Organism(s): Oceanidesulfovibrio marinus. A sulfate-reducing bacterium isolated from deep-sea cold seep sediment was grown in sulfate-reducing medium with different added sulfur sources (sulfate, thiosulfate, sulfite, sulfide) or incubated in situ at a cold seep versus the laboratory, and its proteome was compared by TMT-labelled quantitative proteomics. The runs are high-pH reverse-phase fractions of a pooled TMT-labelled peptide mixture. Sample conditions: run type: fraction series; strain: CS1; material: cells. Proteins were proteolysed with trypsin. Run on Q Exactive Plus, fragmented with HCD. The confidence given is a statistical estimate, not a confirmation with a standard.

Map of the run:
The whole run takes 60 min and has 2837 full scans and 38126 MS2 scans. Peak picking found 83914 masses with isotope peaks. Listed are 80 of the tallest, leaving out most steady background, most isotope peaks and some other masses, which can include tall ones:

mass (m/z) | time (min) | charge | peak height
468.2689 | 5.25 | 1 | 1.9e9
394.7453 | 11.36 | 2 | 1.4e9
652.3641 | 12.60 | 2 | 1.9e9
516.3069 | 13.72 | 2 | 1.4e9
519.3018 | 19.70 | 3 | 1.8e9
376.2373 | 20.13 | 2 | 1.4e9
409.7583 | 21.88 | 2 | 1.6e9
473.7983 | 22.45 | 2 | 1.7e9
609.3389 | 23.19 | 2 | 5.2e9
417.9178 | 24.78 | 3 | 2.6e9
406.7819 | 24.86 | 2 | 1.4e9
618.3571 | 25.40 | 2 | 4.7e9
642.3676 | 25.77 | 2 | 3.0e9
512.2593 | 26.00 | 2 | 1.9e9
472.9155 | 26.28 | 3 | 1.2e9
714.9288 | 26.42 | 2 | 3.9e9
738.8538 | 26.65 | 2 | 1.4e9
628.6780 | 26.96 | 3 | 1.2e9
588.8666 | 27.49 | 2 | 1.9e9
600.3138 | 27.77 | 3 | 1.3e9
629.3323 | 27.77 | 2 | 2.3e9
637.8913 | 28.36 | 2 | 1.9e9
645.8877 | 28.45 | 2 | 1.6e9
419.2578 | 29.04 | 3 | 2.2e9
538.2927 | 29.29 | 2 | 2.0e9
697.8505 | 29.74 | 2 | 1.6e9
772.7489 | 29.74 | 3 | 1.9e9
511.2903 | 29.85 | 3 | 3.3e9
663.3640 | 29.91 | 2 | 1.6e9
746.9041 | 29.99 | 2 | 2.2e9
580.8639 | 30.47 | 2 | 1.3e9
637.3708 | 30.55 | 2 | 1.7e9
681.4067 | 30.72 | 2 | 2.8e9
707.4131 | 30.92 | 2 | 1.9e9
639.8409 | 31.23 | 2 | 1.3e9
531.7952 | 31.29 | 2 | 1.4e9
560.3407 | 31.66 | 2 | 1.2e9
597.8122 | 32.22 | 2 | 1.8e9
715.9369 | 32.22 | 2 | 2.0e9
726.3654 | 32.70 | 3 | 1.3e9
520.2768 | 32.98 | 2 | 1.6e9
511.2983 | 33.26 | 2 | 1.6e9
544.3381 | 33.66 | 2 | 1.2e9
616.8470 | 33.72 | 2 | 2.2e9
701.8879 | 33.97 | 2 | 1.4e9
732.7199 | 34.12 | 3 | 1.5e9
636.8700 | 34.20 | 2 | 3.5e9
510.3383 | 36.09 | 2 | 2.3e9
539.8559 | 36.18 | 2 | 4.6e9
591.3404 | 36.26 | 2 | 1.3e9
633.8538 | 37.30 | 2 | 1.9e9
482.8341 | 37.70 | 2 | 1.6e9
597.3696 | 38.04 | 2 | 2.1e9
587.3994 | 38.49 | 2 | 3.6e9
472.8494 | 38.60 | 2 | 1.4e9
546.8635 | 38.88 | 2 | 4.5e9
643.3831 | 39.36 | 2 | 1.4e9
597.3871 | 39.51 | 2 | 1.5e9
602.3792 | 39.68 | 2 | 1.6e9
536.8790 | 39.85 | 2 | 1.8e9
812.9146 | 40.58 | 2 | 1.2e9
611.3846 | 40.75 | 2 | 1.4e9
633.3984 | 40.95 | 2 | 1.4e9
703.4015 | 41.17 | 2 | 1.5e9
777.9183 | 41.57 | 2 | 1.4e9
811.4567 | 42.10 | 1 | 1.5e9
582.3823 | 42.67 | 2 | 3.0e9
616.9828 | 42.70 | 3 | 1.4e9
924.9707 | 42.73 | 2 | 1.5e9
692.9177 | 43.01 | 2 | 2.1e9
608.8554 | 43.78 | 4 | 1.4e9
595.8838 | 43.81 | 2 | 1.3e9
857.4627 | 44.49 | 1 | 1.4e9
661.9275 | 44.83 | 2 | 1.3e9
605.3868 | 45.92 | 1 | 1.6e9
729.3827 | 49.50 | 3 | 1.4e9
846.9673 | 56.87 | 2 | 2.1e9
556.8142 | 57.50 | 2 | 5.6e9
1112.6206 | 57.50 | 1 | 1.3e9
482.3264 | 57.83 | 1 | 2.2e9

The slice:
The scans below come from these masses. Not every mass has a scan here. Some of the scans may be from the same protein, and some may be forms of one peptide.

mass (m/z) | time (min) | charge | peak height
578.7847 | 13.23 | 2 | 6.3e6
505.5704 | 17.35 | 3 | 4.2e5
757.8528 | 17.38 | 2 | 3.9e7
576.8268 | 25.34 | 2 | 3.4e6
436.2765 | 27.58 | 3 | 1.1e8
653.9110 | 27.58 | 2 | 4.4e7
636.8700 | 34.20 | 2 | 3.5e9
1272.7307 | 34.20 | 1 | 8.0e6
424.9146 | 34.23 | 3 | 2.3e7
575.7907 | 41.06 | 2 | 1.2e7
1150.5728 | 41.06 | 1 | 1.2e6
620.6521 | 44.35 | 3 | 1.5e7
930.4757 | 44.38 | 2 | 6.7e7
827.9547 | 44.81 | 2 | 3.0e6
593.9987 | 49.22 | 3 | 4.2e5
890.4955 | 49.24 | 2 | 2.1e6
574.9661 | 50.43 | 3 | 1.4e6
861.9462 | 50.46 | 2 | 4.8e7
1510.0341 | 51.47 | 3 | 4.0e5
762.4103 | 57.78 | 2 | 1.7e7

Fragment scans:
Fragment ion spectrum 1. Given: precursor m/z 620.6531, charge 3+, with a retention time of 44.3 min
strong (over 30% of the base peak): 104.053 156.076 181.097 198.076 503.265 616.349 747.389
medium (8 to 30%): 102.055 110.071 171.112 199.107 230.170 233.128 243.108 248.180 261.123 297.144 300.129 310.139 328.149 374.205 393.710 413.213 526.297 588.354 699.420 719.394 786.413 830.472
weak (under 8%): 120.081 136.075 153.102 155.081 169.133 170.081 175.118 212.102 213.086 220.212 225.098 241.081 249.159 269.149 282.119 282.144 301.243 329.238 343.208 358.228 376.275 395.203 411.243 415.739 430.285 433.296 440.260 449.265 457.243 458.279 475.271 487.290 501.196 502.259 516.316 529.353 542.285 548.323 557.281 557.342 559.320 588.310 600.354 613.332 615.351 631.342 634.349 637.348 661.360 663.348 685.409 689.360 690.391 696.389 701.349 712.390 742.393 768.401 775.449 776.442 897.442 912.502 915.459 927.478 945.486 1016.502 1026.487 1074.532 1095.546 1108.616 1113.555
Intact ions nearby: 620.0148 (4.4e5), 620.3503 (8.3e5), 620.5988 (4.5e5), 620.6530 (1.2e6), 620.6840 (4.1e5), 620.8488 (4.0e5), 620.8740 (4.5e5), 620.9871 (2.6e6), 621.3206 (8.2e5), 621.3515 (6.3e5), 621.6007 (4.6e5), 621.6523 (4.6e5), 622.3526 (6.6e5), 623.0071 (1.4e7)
Best match: (+229.16)-GSEIMPTEPYLLGSH [0.99]
Peaks accounted for:
156.076  y1
243.108  y2
300.129  y3
413.213  y4
526.297  y5
689.360  y6
786.413  y7
393.710  y7(2+)
915.459  y8
1016.502  y9
1113.555  y10
557.281  y10(2+)
503.265  b3
616.349  b4
747.389  b5
945.486  b7
1074.532  b8
225.098  y2-H2O
282.119  y3-H2O
395.203  y4-H2O
768.401  y7-H2O
897.442  y8-H2O
1095.546  y10-H2O
927.478  b7-H2O
475.271  a3
588.354  a4
719.394  a5
171.112  int LG
181.097  int PT-H2O
199.107  int PT
233.128  int PY-CO
261.123  int PY
310.139  int PTE-H2O
328.149  int PTE
374.205  int PYL
487.290  int PYLL
631.342  int PYLLGS
701.349  int PTEPYL
102.055  imm. E
104.053  imm. M
110.071  imm. H
136.075  imm. Y
230.170  intact tag

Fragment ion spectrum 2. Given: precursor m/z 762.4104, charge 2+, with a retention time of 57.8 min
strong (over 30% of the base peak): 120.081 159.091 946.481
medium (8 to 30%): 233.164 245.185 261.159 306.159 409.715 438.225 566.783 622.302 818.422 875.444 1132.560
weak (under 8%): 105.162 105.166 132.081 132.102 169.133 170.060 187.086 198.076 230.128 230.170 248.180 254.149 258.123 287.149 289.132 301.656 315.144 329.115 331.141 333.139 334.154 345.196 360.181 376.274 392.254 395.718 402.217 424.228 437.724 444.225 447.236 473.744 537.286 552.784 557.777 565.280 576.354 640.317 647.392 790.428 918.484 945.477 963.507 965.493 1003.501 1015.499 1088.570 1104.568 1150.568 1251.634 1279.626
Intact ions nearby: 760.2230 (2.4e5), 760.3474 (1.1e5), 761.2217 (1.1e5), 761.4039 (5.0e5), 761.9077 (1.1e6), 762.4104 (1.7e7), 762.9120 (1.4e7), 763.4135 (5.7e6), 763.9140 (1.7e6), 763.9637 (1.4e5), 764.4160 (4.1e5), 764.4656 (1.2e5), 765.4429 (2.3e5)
Best match: (+229.16)-DGYGPVGAWFLL [0.99]
Peaks accounted for:
132.102  y1
245.185  y2
392.254  y3
345.196  b1
402.217  b2
565.280  b3
622.302  b4
818.422  b6
875.444  b7
946.481  b8
1132.560  b9
1279.626  b10
537.286  a3
790.428  a6
918.484  a8
1104.568  a9
1251.634  a10
230.128  int AW-CO
233.164  int FL-CO
254.149  int GPV
258.123  int AW
261.159  int FL
306.159  int WF-CO
315.144  int GAW
334.154  int WF
447.236  int WFL
120.081  imm. F
159.091  imm. W
230.170  intact tag

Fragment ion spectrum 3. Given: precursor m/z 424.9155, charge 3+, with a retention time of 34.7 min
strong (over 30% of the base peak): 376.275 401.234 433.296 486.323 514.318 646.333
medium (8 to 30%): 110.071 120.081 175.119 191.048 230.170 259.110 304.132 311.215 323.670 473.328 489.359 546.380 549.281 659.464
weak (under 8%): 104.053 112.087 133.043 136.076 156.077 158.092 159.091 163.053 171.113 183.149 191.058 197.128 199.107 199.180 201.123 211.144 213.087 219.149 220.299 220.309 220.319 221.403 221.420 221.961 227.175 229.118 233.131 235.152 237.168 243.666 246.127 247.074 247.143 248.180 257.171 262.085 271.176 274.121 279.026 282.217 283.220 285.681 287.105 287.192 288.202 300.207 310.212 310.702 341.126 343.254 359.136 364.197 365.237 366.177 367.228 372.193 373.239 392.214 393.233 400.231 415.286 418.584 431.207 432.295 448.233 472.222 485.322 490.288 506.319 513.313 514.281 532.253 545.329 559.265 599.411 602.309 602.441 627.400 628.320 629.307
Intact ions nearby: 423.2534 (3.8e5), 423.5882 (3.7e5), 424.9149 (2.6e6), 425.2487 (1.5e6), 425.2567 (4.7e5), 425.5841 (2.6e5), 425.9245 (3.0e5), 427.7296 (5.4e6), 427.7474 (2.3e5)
Best match: (+229.16)-GNIIPTC(+57.02)LR [0.99]
Peaks accounted for:
175.119  y1
288.202  y2
448.233  y3
549.281  y4
646.333  y5
323.670  y5(2+)
287.192  b1
401.234  b2
514.318  b3
627.400  b4
158.092  y1-NH3
271.176  y2-NH3
431.207  y3-NH3
532.253  y4-NH3
628.320  y5-H2O
629.307  y5-NH3
373.239  a2
486.323  a3
599.411  a4
171.113  int PT-CO
183.149  int IP-CO
199.107  int PT
199.180  int II-CO
211.144  int IP
227.175  int II
246.127  int C(+57.02)L-CO
262.085  int TC(+57.02)
274.121  int C(+57.02)L
341.126  int PTC(+57.02)-H2O
359.136  int PTC(+57.02)
472.222  int IPTC(+57.02)
112.087  imm. R-NH3
133.043  imm. C(cam)
230.170  intact tag

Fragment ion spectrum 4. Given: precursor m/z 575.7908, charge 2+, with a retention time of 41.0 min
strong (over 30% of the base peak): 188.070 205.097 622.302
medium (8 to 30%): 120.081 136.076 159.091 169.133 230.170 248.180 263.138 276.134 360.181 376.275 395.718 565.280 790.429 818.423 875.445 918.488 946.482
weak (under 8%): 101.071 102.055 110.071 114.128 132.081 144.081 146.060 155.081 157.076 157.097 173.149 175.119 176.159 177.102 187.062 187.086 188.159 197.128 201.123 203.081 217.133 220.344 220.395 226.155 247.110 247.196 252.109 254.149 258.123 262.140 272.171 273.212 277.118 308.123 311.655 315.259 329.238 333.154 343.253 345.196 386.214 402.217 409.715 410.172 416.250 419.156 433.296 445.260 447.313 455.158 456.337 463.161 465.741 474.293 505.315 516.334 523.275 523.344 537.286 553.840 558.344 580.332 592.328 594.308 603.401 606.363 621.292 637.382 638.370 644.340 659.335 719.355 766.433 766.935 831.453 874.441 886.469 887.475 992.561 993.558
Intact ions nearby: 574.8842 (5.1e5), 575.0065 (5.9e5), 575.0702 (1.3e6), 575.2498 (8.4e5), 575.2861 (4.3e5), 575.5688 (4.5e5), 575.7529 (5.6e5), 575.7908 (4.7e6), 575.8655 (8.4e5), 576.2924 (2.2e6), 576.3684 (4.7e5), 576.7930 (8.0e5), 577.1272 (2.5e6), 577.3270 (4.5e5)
Against scan 2, this peptide measures about 373.24 Da lighter. The peaks in common include that scan's b1, b2, b3, b4, b6, b7 and b8.
Best match: (+229.16)-DGYGPVGAW [0.99]
Peaks accounted for:
205.097  y1
276.134  y2
333.154  y3
345.196  b1
402.217  b2
565.280  b3
622.302  b4
719.355  b5
818.423  b6
875.445  b7
946.482  b8
187.086  y1-H2O
258.123  y2-H2O
537.286  a3
594.308  a4
790.429  a6
918.488  a8
254.149  int GPV
136.076  imm. Y
159.091  imm. W
230.170  intact tag

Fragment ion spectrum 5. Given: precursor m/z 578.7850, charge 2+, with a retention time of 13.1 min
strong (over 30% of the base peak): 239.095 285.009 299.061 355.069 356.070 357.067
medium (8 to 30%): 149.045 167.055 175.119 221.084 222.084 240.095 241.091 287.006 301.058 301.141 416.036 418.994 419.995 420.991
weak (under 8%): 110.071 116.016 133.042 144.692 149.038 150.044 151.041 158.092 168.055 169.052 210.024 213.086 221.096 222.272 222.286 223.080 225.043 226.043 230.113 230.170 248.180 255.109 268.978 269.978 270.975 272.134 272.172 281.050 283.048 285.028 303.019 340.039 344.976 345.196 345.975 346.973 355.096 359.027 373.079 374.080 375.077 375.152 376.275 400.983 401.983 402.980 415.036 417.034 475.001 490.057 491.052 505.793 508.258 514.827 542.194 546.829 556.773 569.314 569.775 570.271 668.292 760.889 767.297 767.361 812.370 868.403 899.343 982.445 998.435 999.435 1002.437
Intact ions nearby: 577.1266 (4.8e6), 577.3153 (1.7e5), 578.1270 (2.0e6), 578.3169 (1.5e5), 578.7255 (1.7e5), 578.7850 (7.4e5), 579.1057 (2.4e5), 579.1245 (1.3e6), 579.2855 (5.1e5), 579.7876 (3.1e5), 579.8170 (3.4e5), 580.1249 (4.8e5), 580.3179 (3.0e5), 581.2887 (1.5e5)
Best match: (+229.16)-DYC(+57.02)VTNR [0.60]; else none of these [0.40]
Peaks accounted for:
175.119  y1
812.370  y6
345.196  b1
508.258  b2
668.292  b3
767.361  b4
868.403  b5
982.445  b6
158.092  y1-NH3
272.134  y2-NH3
569.775  precursor-H2O(2+)
570.271  precursor-NH3(2+)
133.042  imm. C(cam)
230.170  intact tag

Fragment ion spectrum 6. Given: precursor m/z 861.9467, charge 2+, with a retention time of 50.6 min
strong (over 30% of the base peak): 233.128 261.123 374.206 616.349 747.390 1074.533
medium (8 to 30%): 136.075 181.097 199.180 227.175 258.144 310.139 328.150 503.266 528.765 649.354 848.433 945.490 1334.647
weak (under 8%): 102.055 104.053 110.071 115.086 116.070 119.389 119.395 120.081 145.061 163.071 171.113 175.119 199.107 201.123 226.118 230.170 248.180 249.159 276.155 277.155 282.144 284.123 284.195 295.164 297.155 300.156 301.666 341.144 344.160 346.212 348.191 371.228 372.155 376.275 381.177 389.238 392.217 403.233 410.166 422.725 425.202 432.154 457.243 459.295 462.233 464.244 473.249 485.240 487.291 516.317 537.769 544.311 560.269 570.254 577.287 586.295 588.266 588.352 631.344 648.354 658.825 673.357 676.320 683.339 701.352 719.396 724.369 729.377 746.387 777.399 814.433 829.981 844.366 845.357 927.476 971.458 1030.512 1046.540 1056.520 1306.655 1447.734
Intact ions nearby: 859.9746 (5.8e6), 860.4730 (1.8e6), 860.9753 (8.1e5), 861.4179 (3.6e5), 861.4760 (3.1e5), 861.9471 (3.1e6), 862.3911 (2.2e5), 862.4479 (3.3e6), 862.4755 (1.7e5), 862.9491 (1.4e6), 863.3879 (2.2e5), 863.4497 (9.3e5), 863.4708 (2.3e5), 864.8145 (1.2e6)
Relative to scan 1, the neutral mass is about 137.06 Da lighter. The peaks in common include scan 1's b3, b4, b5, b7 and b8. Moved by the same mass: scan 1's y3 to 163.071 (y2 here), y4 to 276.155 (y3 here), y5 to 389.238 (y4 here), y7 to 649.354 (y6 here).
Best match: (+229.16)-GSEIMPTEPYLLGS [0.99]
Peaks accounted for:
163.071  y2
276.155  y3
389.238  y4
649.354  y6
503.266  b3
616.349  b4
747.390  b5
945.490  b7
1074.533  b8
1334.647  b10
1447.734  b11
145.061  y2-H2O
258.144  y3-H2O
371.228  y4-H2O
631.344  y6-H2O
729.377  b5-H2O
927.476  b7-H2O
1056.520  b8-H2O
588.352  a4
719.396  a5
1046.540  a8
1306.655  a10
284.195  int LLG
310.139  int PTE-H2O
328.150  int PTE
374.206  int PYL
425.202  int PTEP
487.291  int PYLL
544.311  int PYLLG
588.266  int PTEPY
701.352  int PTEPYL
102.055  imm. E
104.053  imm. M
136.075  imm. Y
230.170  intact tag

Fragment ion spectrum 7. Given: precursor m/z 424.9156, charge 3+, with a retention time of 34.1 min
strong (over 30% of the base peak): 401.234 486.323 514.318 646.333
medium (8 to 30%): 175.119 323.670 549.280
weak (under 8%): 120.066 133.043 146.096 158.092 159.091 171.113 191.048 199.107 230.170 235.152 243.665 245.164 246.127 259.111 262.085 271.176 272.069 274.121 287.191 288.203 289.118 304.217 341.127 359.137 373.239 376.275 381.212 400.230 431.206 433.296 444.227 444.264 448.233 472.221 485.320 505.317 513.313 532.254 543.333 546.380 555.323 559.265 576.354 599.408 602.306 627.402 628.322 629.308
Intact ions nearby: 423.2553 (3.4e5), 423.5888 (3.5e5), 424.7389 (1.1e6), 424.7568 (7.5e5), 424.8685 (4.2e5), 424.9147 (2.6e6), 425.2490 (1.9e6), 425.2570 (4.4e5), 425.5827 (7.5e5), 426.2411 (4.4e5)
The same precursor as scan 3. Recurring here: scan 3's b3, b4, y1, y2, y3, y4, y5 and y5(2+).
Best match: (+229.16)-GNIIPTC(+57.02)LR [0.99]
Peaks accounted for:
175.119  y1
288.203  y2
448.233  y3
549.280  y4
646.333  y5
323.670  y5(2+)
287.191  b1
401.234  b2
514.318  b3
627.402  b4
158.092  y1-NH3
271.176  y2-NH3
431.206  y3-NH3
532.254  y4-NH3
628.322  y5-H2O
629.308  y5-NH3
373.239  a2
486.323  a3
599.408  a4
171.113  int PT-CO
199.107  int PT
246.127  int C(+57.02)L-CO
262.085  int TC(+57.02)
274.121  int C(+57.02)L
341.127  int PTC(+57.02)-H2O
359.137  int PTC(+57.02)
472.221  int IPTC(+57.02)
133.043  imm. C(cam)
230.170  intact tag

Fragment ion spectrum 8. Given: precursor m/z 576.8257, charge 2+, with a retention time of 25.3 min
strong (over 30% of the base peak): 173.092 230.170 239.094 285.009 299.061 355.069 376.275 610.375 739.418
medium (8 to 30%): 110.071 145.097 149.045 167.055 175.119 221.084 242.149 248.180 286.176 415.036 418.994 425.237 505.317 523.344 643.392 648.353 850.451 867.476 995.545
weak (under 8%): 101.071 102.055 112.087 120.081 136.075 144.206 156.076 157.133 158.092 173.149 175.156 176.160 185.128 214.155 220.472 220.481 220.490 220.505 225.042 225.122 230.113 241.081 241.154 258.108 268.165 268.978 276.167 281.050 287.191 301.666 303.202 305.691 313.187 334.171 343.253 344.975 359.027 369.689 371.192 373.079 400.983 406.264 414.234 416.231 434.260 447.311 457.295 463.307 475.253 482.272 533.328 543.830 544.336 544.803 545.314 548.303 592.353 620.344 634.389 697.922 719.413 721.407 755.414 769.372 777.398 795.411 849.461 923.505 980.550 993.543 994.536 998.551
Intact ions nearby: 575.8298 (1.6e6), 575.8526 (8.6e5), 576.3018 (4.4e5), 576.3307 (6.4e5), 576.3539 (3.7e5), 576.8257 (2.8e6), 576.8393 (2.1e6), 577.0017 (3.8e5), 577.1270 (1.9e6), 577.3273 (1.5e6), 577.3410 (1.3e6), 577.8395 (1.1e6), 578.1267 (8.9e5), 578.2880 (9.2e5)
Best match: TALQESFK(+229.16) [0.99]
Peaks accounted for:
376.275  y1
523.344  y2
610.375  y3
739.418  y4
867.476  y5
173.092  b2
286.176  b3
414.234  b4
721.407  y4-H2O
849.461  y5-H2O
850.451  y5-NH3
425.237  y5-H2O(2+)
482.272  y6-NH3(2+)
268.165  b3-H2O
145.097  a2
313.187  int ALQ
371.192  int LQE
101.071  imm. Q
102.055  imm. E
120.081  imm. F
230.170  intact tag

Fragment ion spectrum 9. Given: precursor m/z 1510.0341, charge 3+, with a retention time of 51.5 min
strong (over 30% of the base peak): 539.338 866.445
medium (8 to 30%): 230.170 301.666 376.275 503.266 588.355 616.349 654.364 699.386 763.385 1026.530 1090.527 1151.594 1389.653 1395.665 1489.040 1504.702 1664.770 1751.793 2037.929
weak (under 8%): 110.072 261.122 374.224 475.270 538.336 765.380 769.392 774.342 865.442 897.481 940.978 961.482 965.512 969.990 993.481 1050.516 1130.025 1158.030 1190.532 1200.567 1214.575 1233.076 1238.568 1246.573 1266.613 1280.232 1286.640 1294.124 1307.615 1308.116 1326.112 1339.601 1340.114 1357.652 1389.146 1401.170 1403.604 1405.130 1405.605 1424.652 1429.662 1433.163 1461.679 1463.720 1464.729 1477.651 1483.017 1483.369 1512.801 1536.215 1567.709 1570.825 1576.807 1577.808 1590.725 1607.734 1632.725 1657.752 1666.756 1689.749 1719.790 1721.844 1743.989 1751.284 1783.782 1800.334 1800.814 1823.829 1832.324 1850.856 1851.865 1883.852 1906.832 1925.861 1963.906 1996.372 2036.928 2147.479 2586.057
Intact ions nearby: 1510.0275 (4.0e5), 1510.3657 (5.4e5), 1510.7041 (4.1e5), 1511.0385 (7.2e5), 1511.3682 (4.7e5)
Best match: (+229.16)-GSEIM(+15.99)PTEPYLLGSHSGC(+57.02)C(+57.02)GIWVSGPDEDWVPDDYK(+229.16) [0.99]
Peaks accounted for:
376.275  y1
539.338  y2
654.364  y3
769.392  y4
866.445  y5
965.512  y6
1151.594  y7
1266.613  y8
1395.665  y9
1607.734  y11
1664.770  y12
1751.793  y13
1850.856  y14
2036.928  y15
1719.790  y28(2+)
374.224  b2
503.266  b3
616.349  b4
763.385  b5
961.482  b7
1090.527  b8
1463.720  b11
1576.807  b12
1246.573  b21(2+)
1339.601  b22(2+)
1389.146  b23(2+)
1590.725  y11-NH3
699.386  b5-CH4SO
897.481  b7-CH4SO
1026.530  b8-CH4SO
1286.640  b10-CH4SO
1512.801  b12-CH4SO
475.270  a3
588.355  a4
261.122  int PY
110.072  imm. H
230.170  intact tag
1340.114  b22(2+)+i
1389.653  b23(2+)+i
1464.729  b11+i
1577.808  b12+i
1851.865  y14+i
2037.929  y15+i

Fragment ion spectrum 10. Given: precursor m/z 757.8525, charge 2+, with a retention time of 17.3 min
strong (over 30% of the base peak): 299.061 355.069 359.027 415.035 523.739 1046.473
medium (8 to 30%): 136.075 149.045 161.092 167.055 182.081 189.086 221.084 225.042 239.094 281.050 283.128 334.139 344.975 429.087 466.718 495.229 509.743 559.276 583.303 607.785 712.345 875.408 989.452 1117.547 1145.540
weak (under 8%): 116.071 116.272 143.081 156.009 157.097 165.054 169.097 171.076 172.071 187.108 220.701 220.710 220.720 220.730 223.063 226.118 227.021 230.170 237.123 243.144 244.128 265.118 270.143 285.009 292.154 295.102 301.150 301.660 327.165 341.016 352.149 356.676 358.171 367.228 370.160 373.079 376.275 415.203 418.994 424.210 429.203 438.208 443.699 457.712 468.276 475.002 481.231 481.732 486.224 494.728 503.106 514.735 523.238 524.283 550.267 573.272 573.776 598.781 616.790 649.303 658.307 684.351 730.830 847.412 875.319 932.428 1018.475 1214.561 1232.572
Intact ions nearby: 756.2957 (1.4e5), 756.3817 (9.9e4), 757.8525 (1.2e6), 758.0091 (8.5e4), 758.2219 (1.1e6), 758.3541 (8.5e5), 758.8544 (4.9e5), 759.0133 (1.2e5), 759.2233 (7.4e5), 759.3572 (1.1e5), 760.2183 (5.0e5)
Best match: (+229.16)-HTDEYGGGVSTY [0.99]
Peaks accounted for:
182.081  y1
283.128  y2
370.160  y3
367.228  b1
468.276  b2
583.303  b3
712.345  b4
875.408  b5
932.428  b6
466.718  b6(2+)
989.452  b7
495.229  b7(2+)
1046.473  b8
523.739  b8(2+)
1145.540  b9
573.272  b9(2+)
1232.572  b10
616.790  b10(2+)
265.118  y2-H2O
352.149  y3-H2O
457.712  b6-H2O(2+)
486.224  b7-H2O(2+)
514.735  b8-H2O(2+)
1214.561  b10-H2O
607.785  b10-H2O(2+)
658.307  b11-H2O(2+)
684.351  a4
847.412  a5
1018.475  a8
1117.547  a9
172.071  int GGG
226.118  int GVS-H2O
244.128  int GVS
301.150  int GGVS
136.075  imm. Y
230.170  intact tag
573.776  b9(2+)+i

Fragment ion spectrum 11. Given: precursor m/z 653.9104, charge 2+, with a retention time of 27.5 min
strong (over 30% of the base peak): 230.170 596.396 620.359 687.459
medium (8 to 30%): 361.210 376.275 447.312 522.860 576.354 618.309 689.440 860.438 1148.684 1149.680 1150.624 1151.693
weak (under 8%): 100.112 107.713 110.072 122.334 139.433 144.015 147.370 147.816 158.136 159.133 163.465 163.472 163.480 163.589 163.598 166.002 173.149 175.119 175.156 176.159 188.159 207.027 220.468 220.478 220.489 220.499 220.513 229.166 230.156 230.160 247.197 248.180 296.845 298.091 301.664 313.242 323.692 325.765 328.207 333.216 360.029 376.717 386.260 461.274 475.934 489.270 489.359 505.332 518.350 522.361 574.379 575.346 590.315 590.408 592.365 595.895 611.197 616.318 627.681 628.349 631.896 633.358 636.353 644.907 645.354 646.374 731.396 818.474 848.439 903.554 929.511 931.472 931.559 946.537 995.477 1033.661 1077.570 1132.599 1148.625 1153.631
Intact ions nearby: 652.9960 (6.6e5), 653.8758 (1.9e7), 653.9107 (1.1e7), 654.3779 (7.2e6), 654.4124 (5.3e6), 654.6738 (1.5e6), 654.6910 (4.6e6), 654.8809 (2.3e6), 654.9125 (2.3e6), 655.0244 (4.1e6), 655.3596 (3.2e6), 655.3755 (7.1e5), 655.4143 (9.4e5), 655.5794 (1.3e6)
Best match: DFK(+229.16)PTLK(+229.16) [0.99]
Peaks accounted for:
376.275  y1
489.359  y2
590.408  y3
687.459  y4
522.860  y5(2+)
596.396  y6(2+)
620.359  b3
592.365  a3
644.907  precursor-H2O(2+)
230.170  intact tag

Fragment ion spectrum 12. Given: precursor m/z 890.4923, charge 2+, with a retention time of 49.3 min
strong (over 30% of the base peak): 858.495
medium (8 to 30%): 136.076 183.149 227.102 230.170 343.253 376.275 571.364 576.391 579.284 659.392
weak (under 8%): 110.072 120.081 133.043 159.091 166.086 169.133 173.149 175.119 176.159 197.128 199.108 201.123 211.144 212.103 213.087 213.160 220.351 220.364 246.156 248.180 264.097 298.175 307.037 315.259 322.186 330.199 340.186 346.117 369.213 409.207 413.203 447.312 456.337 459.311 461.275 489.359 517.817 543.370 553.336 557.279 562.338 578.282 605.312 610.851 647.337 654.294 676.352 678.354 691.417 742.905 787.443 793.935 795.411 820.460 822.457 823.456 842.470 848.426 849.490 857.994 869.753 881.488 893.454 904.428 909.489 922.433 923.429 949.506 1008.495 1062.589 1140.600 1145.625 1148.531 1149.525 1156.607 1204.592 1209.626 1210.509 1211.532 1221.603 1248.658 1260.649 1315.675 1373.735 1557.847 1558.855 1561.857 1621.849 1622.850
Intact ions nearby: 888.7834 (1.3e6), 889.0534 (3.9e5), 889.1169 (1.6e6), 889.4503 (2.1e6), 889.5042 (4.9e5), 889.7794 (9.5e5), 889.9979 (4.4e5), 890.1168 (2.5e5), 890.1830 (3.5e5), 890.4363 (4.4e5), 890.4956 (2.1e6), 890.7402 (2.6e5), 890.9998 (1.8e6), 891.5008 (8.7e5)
Best match: (+229.16)-LLDM(+15.99)LEEDSLK(+229.16) [0.99]
Peaks accounted for:
376.275  y1
489.359  y2
576.391  y3
691.417  y4
820.460  y5
949.506  y6
1062.589  y7
1209.626  y8
605.312  y8(2+)
343.253  b1
456.337  b2
571.364  b3
1204.592  b8
1145.625  y8-CH4SO
1260.649  y9-CH4SO
1373.735  y10-CH4SO
1140.600  b8-CH4SO
315.259  a1
543.370  a3
858.495  precursor-CH4SO(2+)
881.488  precursor-H2O(2+)
230.170  intact tag

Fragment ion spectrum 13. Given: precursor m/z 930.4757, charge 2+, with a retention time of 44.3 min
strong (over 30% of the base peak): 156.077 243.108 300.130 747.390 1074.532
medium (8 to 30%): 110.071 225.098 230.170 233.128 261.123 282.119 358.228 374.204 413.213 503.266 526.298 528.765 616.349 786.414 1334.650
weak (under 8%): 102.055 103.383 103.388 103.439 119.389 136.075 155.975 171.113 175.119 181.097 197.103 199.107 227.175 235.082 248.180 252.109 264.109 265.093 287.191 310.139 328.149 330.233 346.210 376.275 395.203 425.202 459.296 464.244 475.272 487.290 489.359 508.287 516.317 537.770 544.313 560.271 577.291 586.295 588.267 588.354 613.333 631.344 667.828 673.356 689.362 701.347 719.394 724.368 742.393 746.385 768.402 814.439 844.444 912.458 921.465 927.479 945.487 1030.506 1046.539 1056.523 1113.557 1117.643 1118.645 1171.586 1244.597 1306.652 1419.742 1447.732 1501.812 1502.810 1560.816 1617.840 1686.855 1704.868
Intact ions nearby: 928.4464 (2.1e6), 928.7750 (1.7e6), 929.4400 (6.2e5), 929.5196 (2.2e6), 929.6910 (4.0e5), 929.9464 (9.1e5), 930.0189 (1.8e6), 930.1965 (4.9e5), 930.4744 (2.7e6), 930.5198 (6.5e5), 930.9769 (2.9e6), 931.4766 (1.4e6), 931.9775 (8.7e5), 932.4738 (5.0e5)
The same neutral mass as scan 1, at another charge and at about the same time. Recurring here: scan 1's y1, y2, y3, y4, y5, y6, y7 and y10.
Best match: (+229.16)-GSEIMPTEPYLLGSH [0.99]
Peaks accounted for:
156.077  y1
243.108  y2
300.130  y3
413.213  y4
526.298  y5
689.362  y6
786.414  y7
1113.557  y10
1244.597  y11
287.191  b1
503.266  b3
616.349  b4
747.390  b5
844.444  b6
945.487  b7
1074.532  b8
1171.586  b9
1334.650  b10
1447.732  b11
1560.816  b12
1617.840  b13
1704.868  b14
225.098  y2-H2O
282.119  y3-H2O
395.203  y4-H2O
508.287  y5-H2O
768.402  y7-H2O
927.479  b7-H2O
1056.523  b8-H2O
1686.855  b14-H2O
475.272  a3
588.354  a4
719.394  a5
1046.539  a8
1306.652  a10
1419.742  a11
921.465  precursor-H2O(2+)
171.113  int LG
181.097  int PT-H2O
199.107  int PT
227.175  int LL
233.128  int PY-CO
261.123  int PY
310.139  int PTE-H2O
328.149  int PTE
374.204  int PYL
425.202  int PTEP
487.290  int PYLL
544.313  int PYLLG
588.267  int PTEPY
631.344  int PYLLGS
701.347  int PTEPYL
102.055  imm. E
110.071  imm. H
136.075  imm. Y
230.170  intact tag

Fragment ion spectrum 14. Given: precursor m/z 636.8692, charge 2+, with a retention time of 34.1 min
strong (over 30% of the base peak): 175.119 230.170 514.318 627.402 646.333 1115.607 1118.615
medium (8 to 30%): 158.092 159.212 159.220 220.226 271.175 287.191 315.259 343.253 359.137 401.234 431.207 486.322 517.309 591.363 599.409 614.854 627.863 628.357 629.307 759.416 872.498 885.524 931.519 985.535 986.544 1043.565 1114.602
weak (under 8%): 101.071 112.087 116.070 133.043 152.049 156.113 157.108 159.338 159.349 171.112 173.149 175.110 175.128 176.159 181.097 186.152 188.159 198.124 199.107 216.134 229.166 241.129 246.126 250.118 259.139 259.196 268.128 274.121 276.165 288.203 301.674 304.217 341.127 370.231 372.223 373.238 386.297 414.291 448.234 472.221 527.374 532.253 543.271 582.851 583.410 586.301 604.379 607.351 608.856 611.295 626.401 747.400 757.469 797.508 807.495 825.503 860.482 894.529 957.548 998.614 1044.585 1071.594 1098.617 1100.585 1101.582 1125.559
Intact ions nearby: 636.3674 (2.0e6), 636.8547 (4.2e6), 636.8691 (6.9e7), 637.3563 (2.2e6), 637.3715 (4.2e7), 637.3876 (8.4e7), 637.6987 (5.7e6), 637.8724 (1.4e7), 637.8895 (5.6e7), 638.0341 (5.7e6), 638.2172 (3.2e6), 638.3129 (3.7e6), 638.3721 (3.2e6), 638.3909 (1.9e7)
The same neutral mass as scan 3, at another charge. Shared peaks include scan 3's b1, b2, b3, b4, y1, y2, y3 and y5.
Best match: (+229.16)-GNIIPTC(+57.02)LR [0.99]
Peaks accounted for:
175.119  y1
288.203  y2
448.234  y3
646.333  y5
759.416  y6
872.498  y7
986.544  y8
287.191  b1
401.234  b2
514.318  b3
627.402  b4
825.503  b6
985.535  b7
1098.617  b8
157.108  y1-H2O
158.092  y1-NH3
271.175  y2-NH3
431.207  y3-NH3
532.253  y4-NH3
629.307  y5-NH3
807.495  b6-H2O
259.196  a1
373.238  a2
486.322  a3
599.409  a4
797.508  a6
627.863  precursor-H2O(2+)
628.357  precursor-NH3(2+)
171.112  int PT-CO
181.097  int PT-H2O
199.107  int PT
246.126  int C(+57.02)L-CO
274.121  int C(+57.02)L
341.127  int PTC(+57.02)-H2O
359.137  int PTC(+57.02)
472.221  int IPTC(+57.02)
112.087  imm. R-NH3
133.043  imm. C(cam)
230.170  intact tag
Apparently also in the isolation window: (+229.16)-IALTEQITR [z=2] - y2 276.165, b2 414.291, y4 517.309, b3 527.374, y6 747.400, b5 757.469, y7 860.482, b6 885.524, y8 931.519

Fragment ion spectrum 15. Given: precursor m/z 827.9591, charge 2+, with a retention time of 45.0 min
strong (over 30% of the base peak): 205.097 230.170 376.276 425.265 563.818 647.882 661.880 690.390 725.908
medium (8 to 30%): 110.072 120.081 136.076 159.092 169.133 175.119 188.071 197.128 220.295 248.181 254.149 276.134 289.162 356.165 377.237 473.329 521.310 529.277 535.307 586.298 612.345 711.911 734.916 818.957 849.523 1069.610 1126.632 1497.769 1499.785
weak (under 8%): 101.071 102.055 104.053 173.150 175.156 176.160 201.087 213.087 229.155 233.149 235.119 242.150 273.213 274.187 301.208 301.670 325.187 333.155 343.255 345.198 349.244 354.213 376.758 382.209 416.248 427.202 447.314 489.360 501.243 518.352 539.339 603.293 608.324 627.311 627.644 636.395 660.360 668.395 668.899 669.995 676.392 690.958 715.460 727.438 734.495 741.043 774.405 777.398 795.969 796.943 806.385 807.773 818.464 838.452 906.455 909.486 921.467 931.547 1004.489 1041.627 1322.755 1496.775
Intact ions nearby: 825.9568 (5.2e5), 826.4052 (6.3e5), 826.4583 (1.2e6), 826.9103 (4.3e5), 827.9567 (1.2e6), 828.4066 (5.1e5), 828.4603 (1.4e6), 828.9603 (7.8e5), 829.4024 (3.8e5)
Against scan 4, this peptide measures about 504.34 Da heavier. Shared peaks include scan 4's y1, y2 and y3. Moved by the same mass: that scan's b1 to 849.523 (b3 here), b3 to 1069.610 (b5 here), b4 to 1126.632 (b6 here), b6 to 1322.755 (b8 here).
Best match: (+229.16)-FK(+229.16)DGYGPVGAW [0.90]
Peaks accounted for:
205.097  y1
276.134  y2
333.155  y3
529.277  y5
586.298  y6
806.385  y8
377.237  b1
734.495  b2
849.523  b3
1069.610  b5
535.307  b5(2+)
1126.632  b6
563.818  b6(2+)
612.345  b7(2+)
1322.755  b8
661.880  b8(2+)
690.390  b9(2+)
725.908  b10(2+)
349.244  a1
169.133  int PV-CO
197.128  int PV
254.149  int GPV
325.187  int PVGA
120.081  imm. F
136.076  imm. Y
159.092  imm. W
230.170  intact tag

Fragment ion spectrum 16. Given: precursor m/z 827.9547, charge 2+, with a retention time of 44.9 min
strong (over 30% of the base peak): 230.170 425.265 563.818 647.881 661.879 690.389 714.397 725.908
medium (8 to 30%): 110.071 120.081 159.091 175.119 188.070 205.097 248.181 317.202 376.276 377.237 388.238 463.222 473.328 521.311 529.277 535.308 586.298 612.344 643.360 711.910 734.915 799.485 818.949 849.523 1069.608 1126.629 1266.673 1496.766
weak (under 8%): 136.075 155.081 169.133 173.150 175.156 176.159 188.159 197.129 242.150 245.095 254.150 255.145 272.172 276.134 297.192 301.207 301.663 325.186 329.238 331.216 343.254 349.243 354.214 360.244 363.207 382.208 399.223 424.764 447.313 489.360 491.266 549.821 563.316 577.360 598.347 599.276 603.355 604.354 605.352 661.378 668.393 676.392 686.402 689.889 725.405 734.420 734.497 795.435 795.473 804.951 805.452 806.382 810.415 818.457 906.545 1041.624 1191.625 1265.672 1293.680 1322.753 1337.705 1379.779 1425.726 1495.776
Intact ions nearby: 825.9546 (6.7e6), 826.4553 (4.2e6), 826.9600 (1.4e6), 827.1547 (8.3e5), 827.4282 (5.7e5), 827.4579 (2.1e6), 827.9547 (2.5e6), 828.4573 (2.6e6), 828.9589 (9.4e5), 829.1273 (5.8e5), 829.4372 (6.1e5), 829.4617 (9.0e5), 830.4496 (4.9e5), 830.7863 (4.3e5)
Same precursor as scan 15 and at about the same time. Recurring here: that scan's b8(2+), b9(2+), b10(2+), y1, y2, y5, y6 and y8.
Best match: (+229.16)-FK(+229.16)DGYGPVGAW [0.99]
Peaks accounted for:
205.097  y1
276.134  y2
529.277  y5
586.298  y6
806.382  y8
377.237  b1
734.497  b2
849.523  b3
906.545  b4
1069.608  b5
535.308  b5(2+)
1126.629  b6
563.818  b6(2+)
612.344  b7(2+)
1322.753  b8
661.879  b8(2+)
1379.779  b9
690.389  b9(2+)
725.908  b10(2+)
349.243  a1
818.949  precursor-H2O(2+)
155.081  int GP
169.133  int PV-CO
197.129  int PV
254.150  int GPV
325.186  int PVGA
120.081  imm. F
136.075  imm. Y
159.091  imm. W
230.170  intact tag

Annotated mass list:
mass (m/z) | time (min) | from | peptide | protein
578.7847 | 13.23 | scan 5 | (+229.16)-DYC(+57.02)VTNR (uncertain) | Adenylyl-sulfate reductase subunit alpha (A0A6P1ZPA3), if the peptide is right
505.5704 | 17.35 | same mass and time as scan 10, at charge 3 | (+229.16)-HTDEYGGGVSTY | Adenylyl-sulfate reductase subunit alpha (A0A6P1ZPA3)
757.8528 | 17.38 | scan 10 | (+229.16)-HTDEYGGGVSTY | Adenylyl-sulfate reductase subunit alpha (A0A6P1ZPA3)
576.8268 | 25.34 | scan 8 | TALQESFK(+229.16) | Adenylyl-sulfate reductase subunit alpha (A0A6P1ZPA3)
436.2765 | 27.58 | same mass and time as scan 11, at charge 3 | DFK(+229.16)PTLK(+229.16) | Adenylyl-sulfate reductase subunit alpha (A0A6P1ZPA3)
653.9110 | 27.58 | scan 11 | DFK(+229.16)PTLK(+229.16) | Adenylyl-sulfate reductase subunit alpha (A0A6P1ZPA3)
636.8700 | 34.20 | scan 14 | (+229.16)-GNIIPTC(+57.02)LR | Adenylyl-sulfate reductase subunit alpha (A0A6P1ZPA3)
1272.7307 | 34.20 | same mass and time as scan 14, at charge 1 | (+229.16)-GNIIPTC(+57.02)LR | Adenylyl-sulfate reductase subunit alpha (A0A6P1ZPA3)
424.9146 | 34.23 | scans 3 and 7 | (+229.16)-GNIIPTC(+57.02)LR | Adenylyl-sulfate reductase subunit alpha (A0A6P1ZPA3)
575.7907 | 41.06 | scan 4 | (+229.16)-DGYGPVGAW | Adenylyl-sulfate reductase subunit alpha (A0A6P1ZPA3)
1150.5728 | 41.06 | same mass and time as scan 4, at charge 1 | (+229.16)-DGYGPVGAW | Adenylyl-sulfate reductase subunit alpha (A0A6P1ZPA3)
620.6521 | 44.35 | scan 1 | (+229.16)-GSEIMPTEPYLLGSH | Adenylyl-sulfate reductase subunit alpha (A0A6P1ZPA3)
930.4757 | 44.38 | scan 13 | (+229.16)-GSEIMPTEPYLLGSH | Adenylyl-sulfate reductase subunit alpha (A0A6P1ZPA3)
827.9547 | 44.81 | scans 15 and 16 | (+229.16)-FK(+229.16)DGYGPVGAW | Adenylyl-sulfate reductase subunit alpha (A0A6P1ZPA3)
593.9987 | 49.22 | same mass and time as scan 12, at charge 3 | (+229.16)-LLDM(+15.99)LEEDSLK(+229.16) | Adenylyl-sulfate reductase subunit alpha (A0A6P1ZPA3)
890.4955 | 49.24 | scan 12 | (+229.16)-LLDM(+15.99)LEEDSLK(+229.16) | Adenylyl-sulfate reductase subunit alpha (A0A6P1ZPA3)
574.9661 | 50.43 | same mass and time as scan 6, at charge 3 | (+229.16)-GSEIMPTEPYLLGS | Adenylyl-sulfate reductase subunit alpha (A0A6P1ZPA3)
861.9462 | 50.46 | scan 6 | (+229.16)-GSEIMPTEPYLLGS | Adenylyl-sulfate reductase subunit alpha (A0A6P1ZPA3)
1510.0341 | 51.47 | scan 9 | (+229.16)-GSEIM(+15.99)PTEPYLLGSHSGC(+57.02)C(+57.02)GIWVSGPDEDWVPDDYK(+229.16) | Adenylyl-sulfate reductase subunit alpha (A0A6P1ZPA3)
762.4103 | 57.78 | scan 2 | (+229.16)-DGYGPVGAWFLL | Adenylyl-sulfate reductase subunit alpha (A0A6P1ZPA3)

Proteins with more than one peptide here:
- Scans 1, 2, 3, 4, 6, 7, 8, 9, 10, 11, 12, 13, 14, 15 and 16: 11 peptides of Adenylyl-sulfate reductase subunit alpha (DQK91_00230, A0A6P1ZPA3). These scans cover residues 283-296, 328-336, 357-364, 404-439, 495-501, 547-558 and 572-582 of its 664 residues. Scan 5 may belong here too.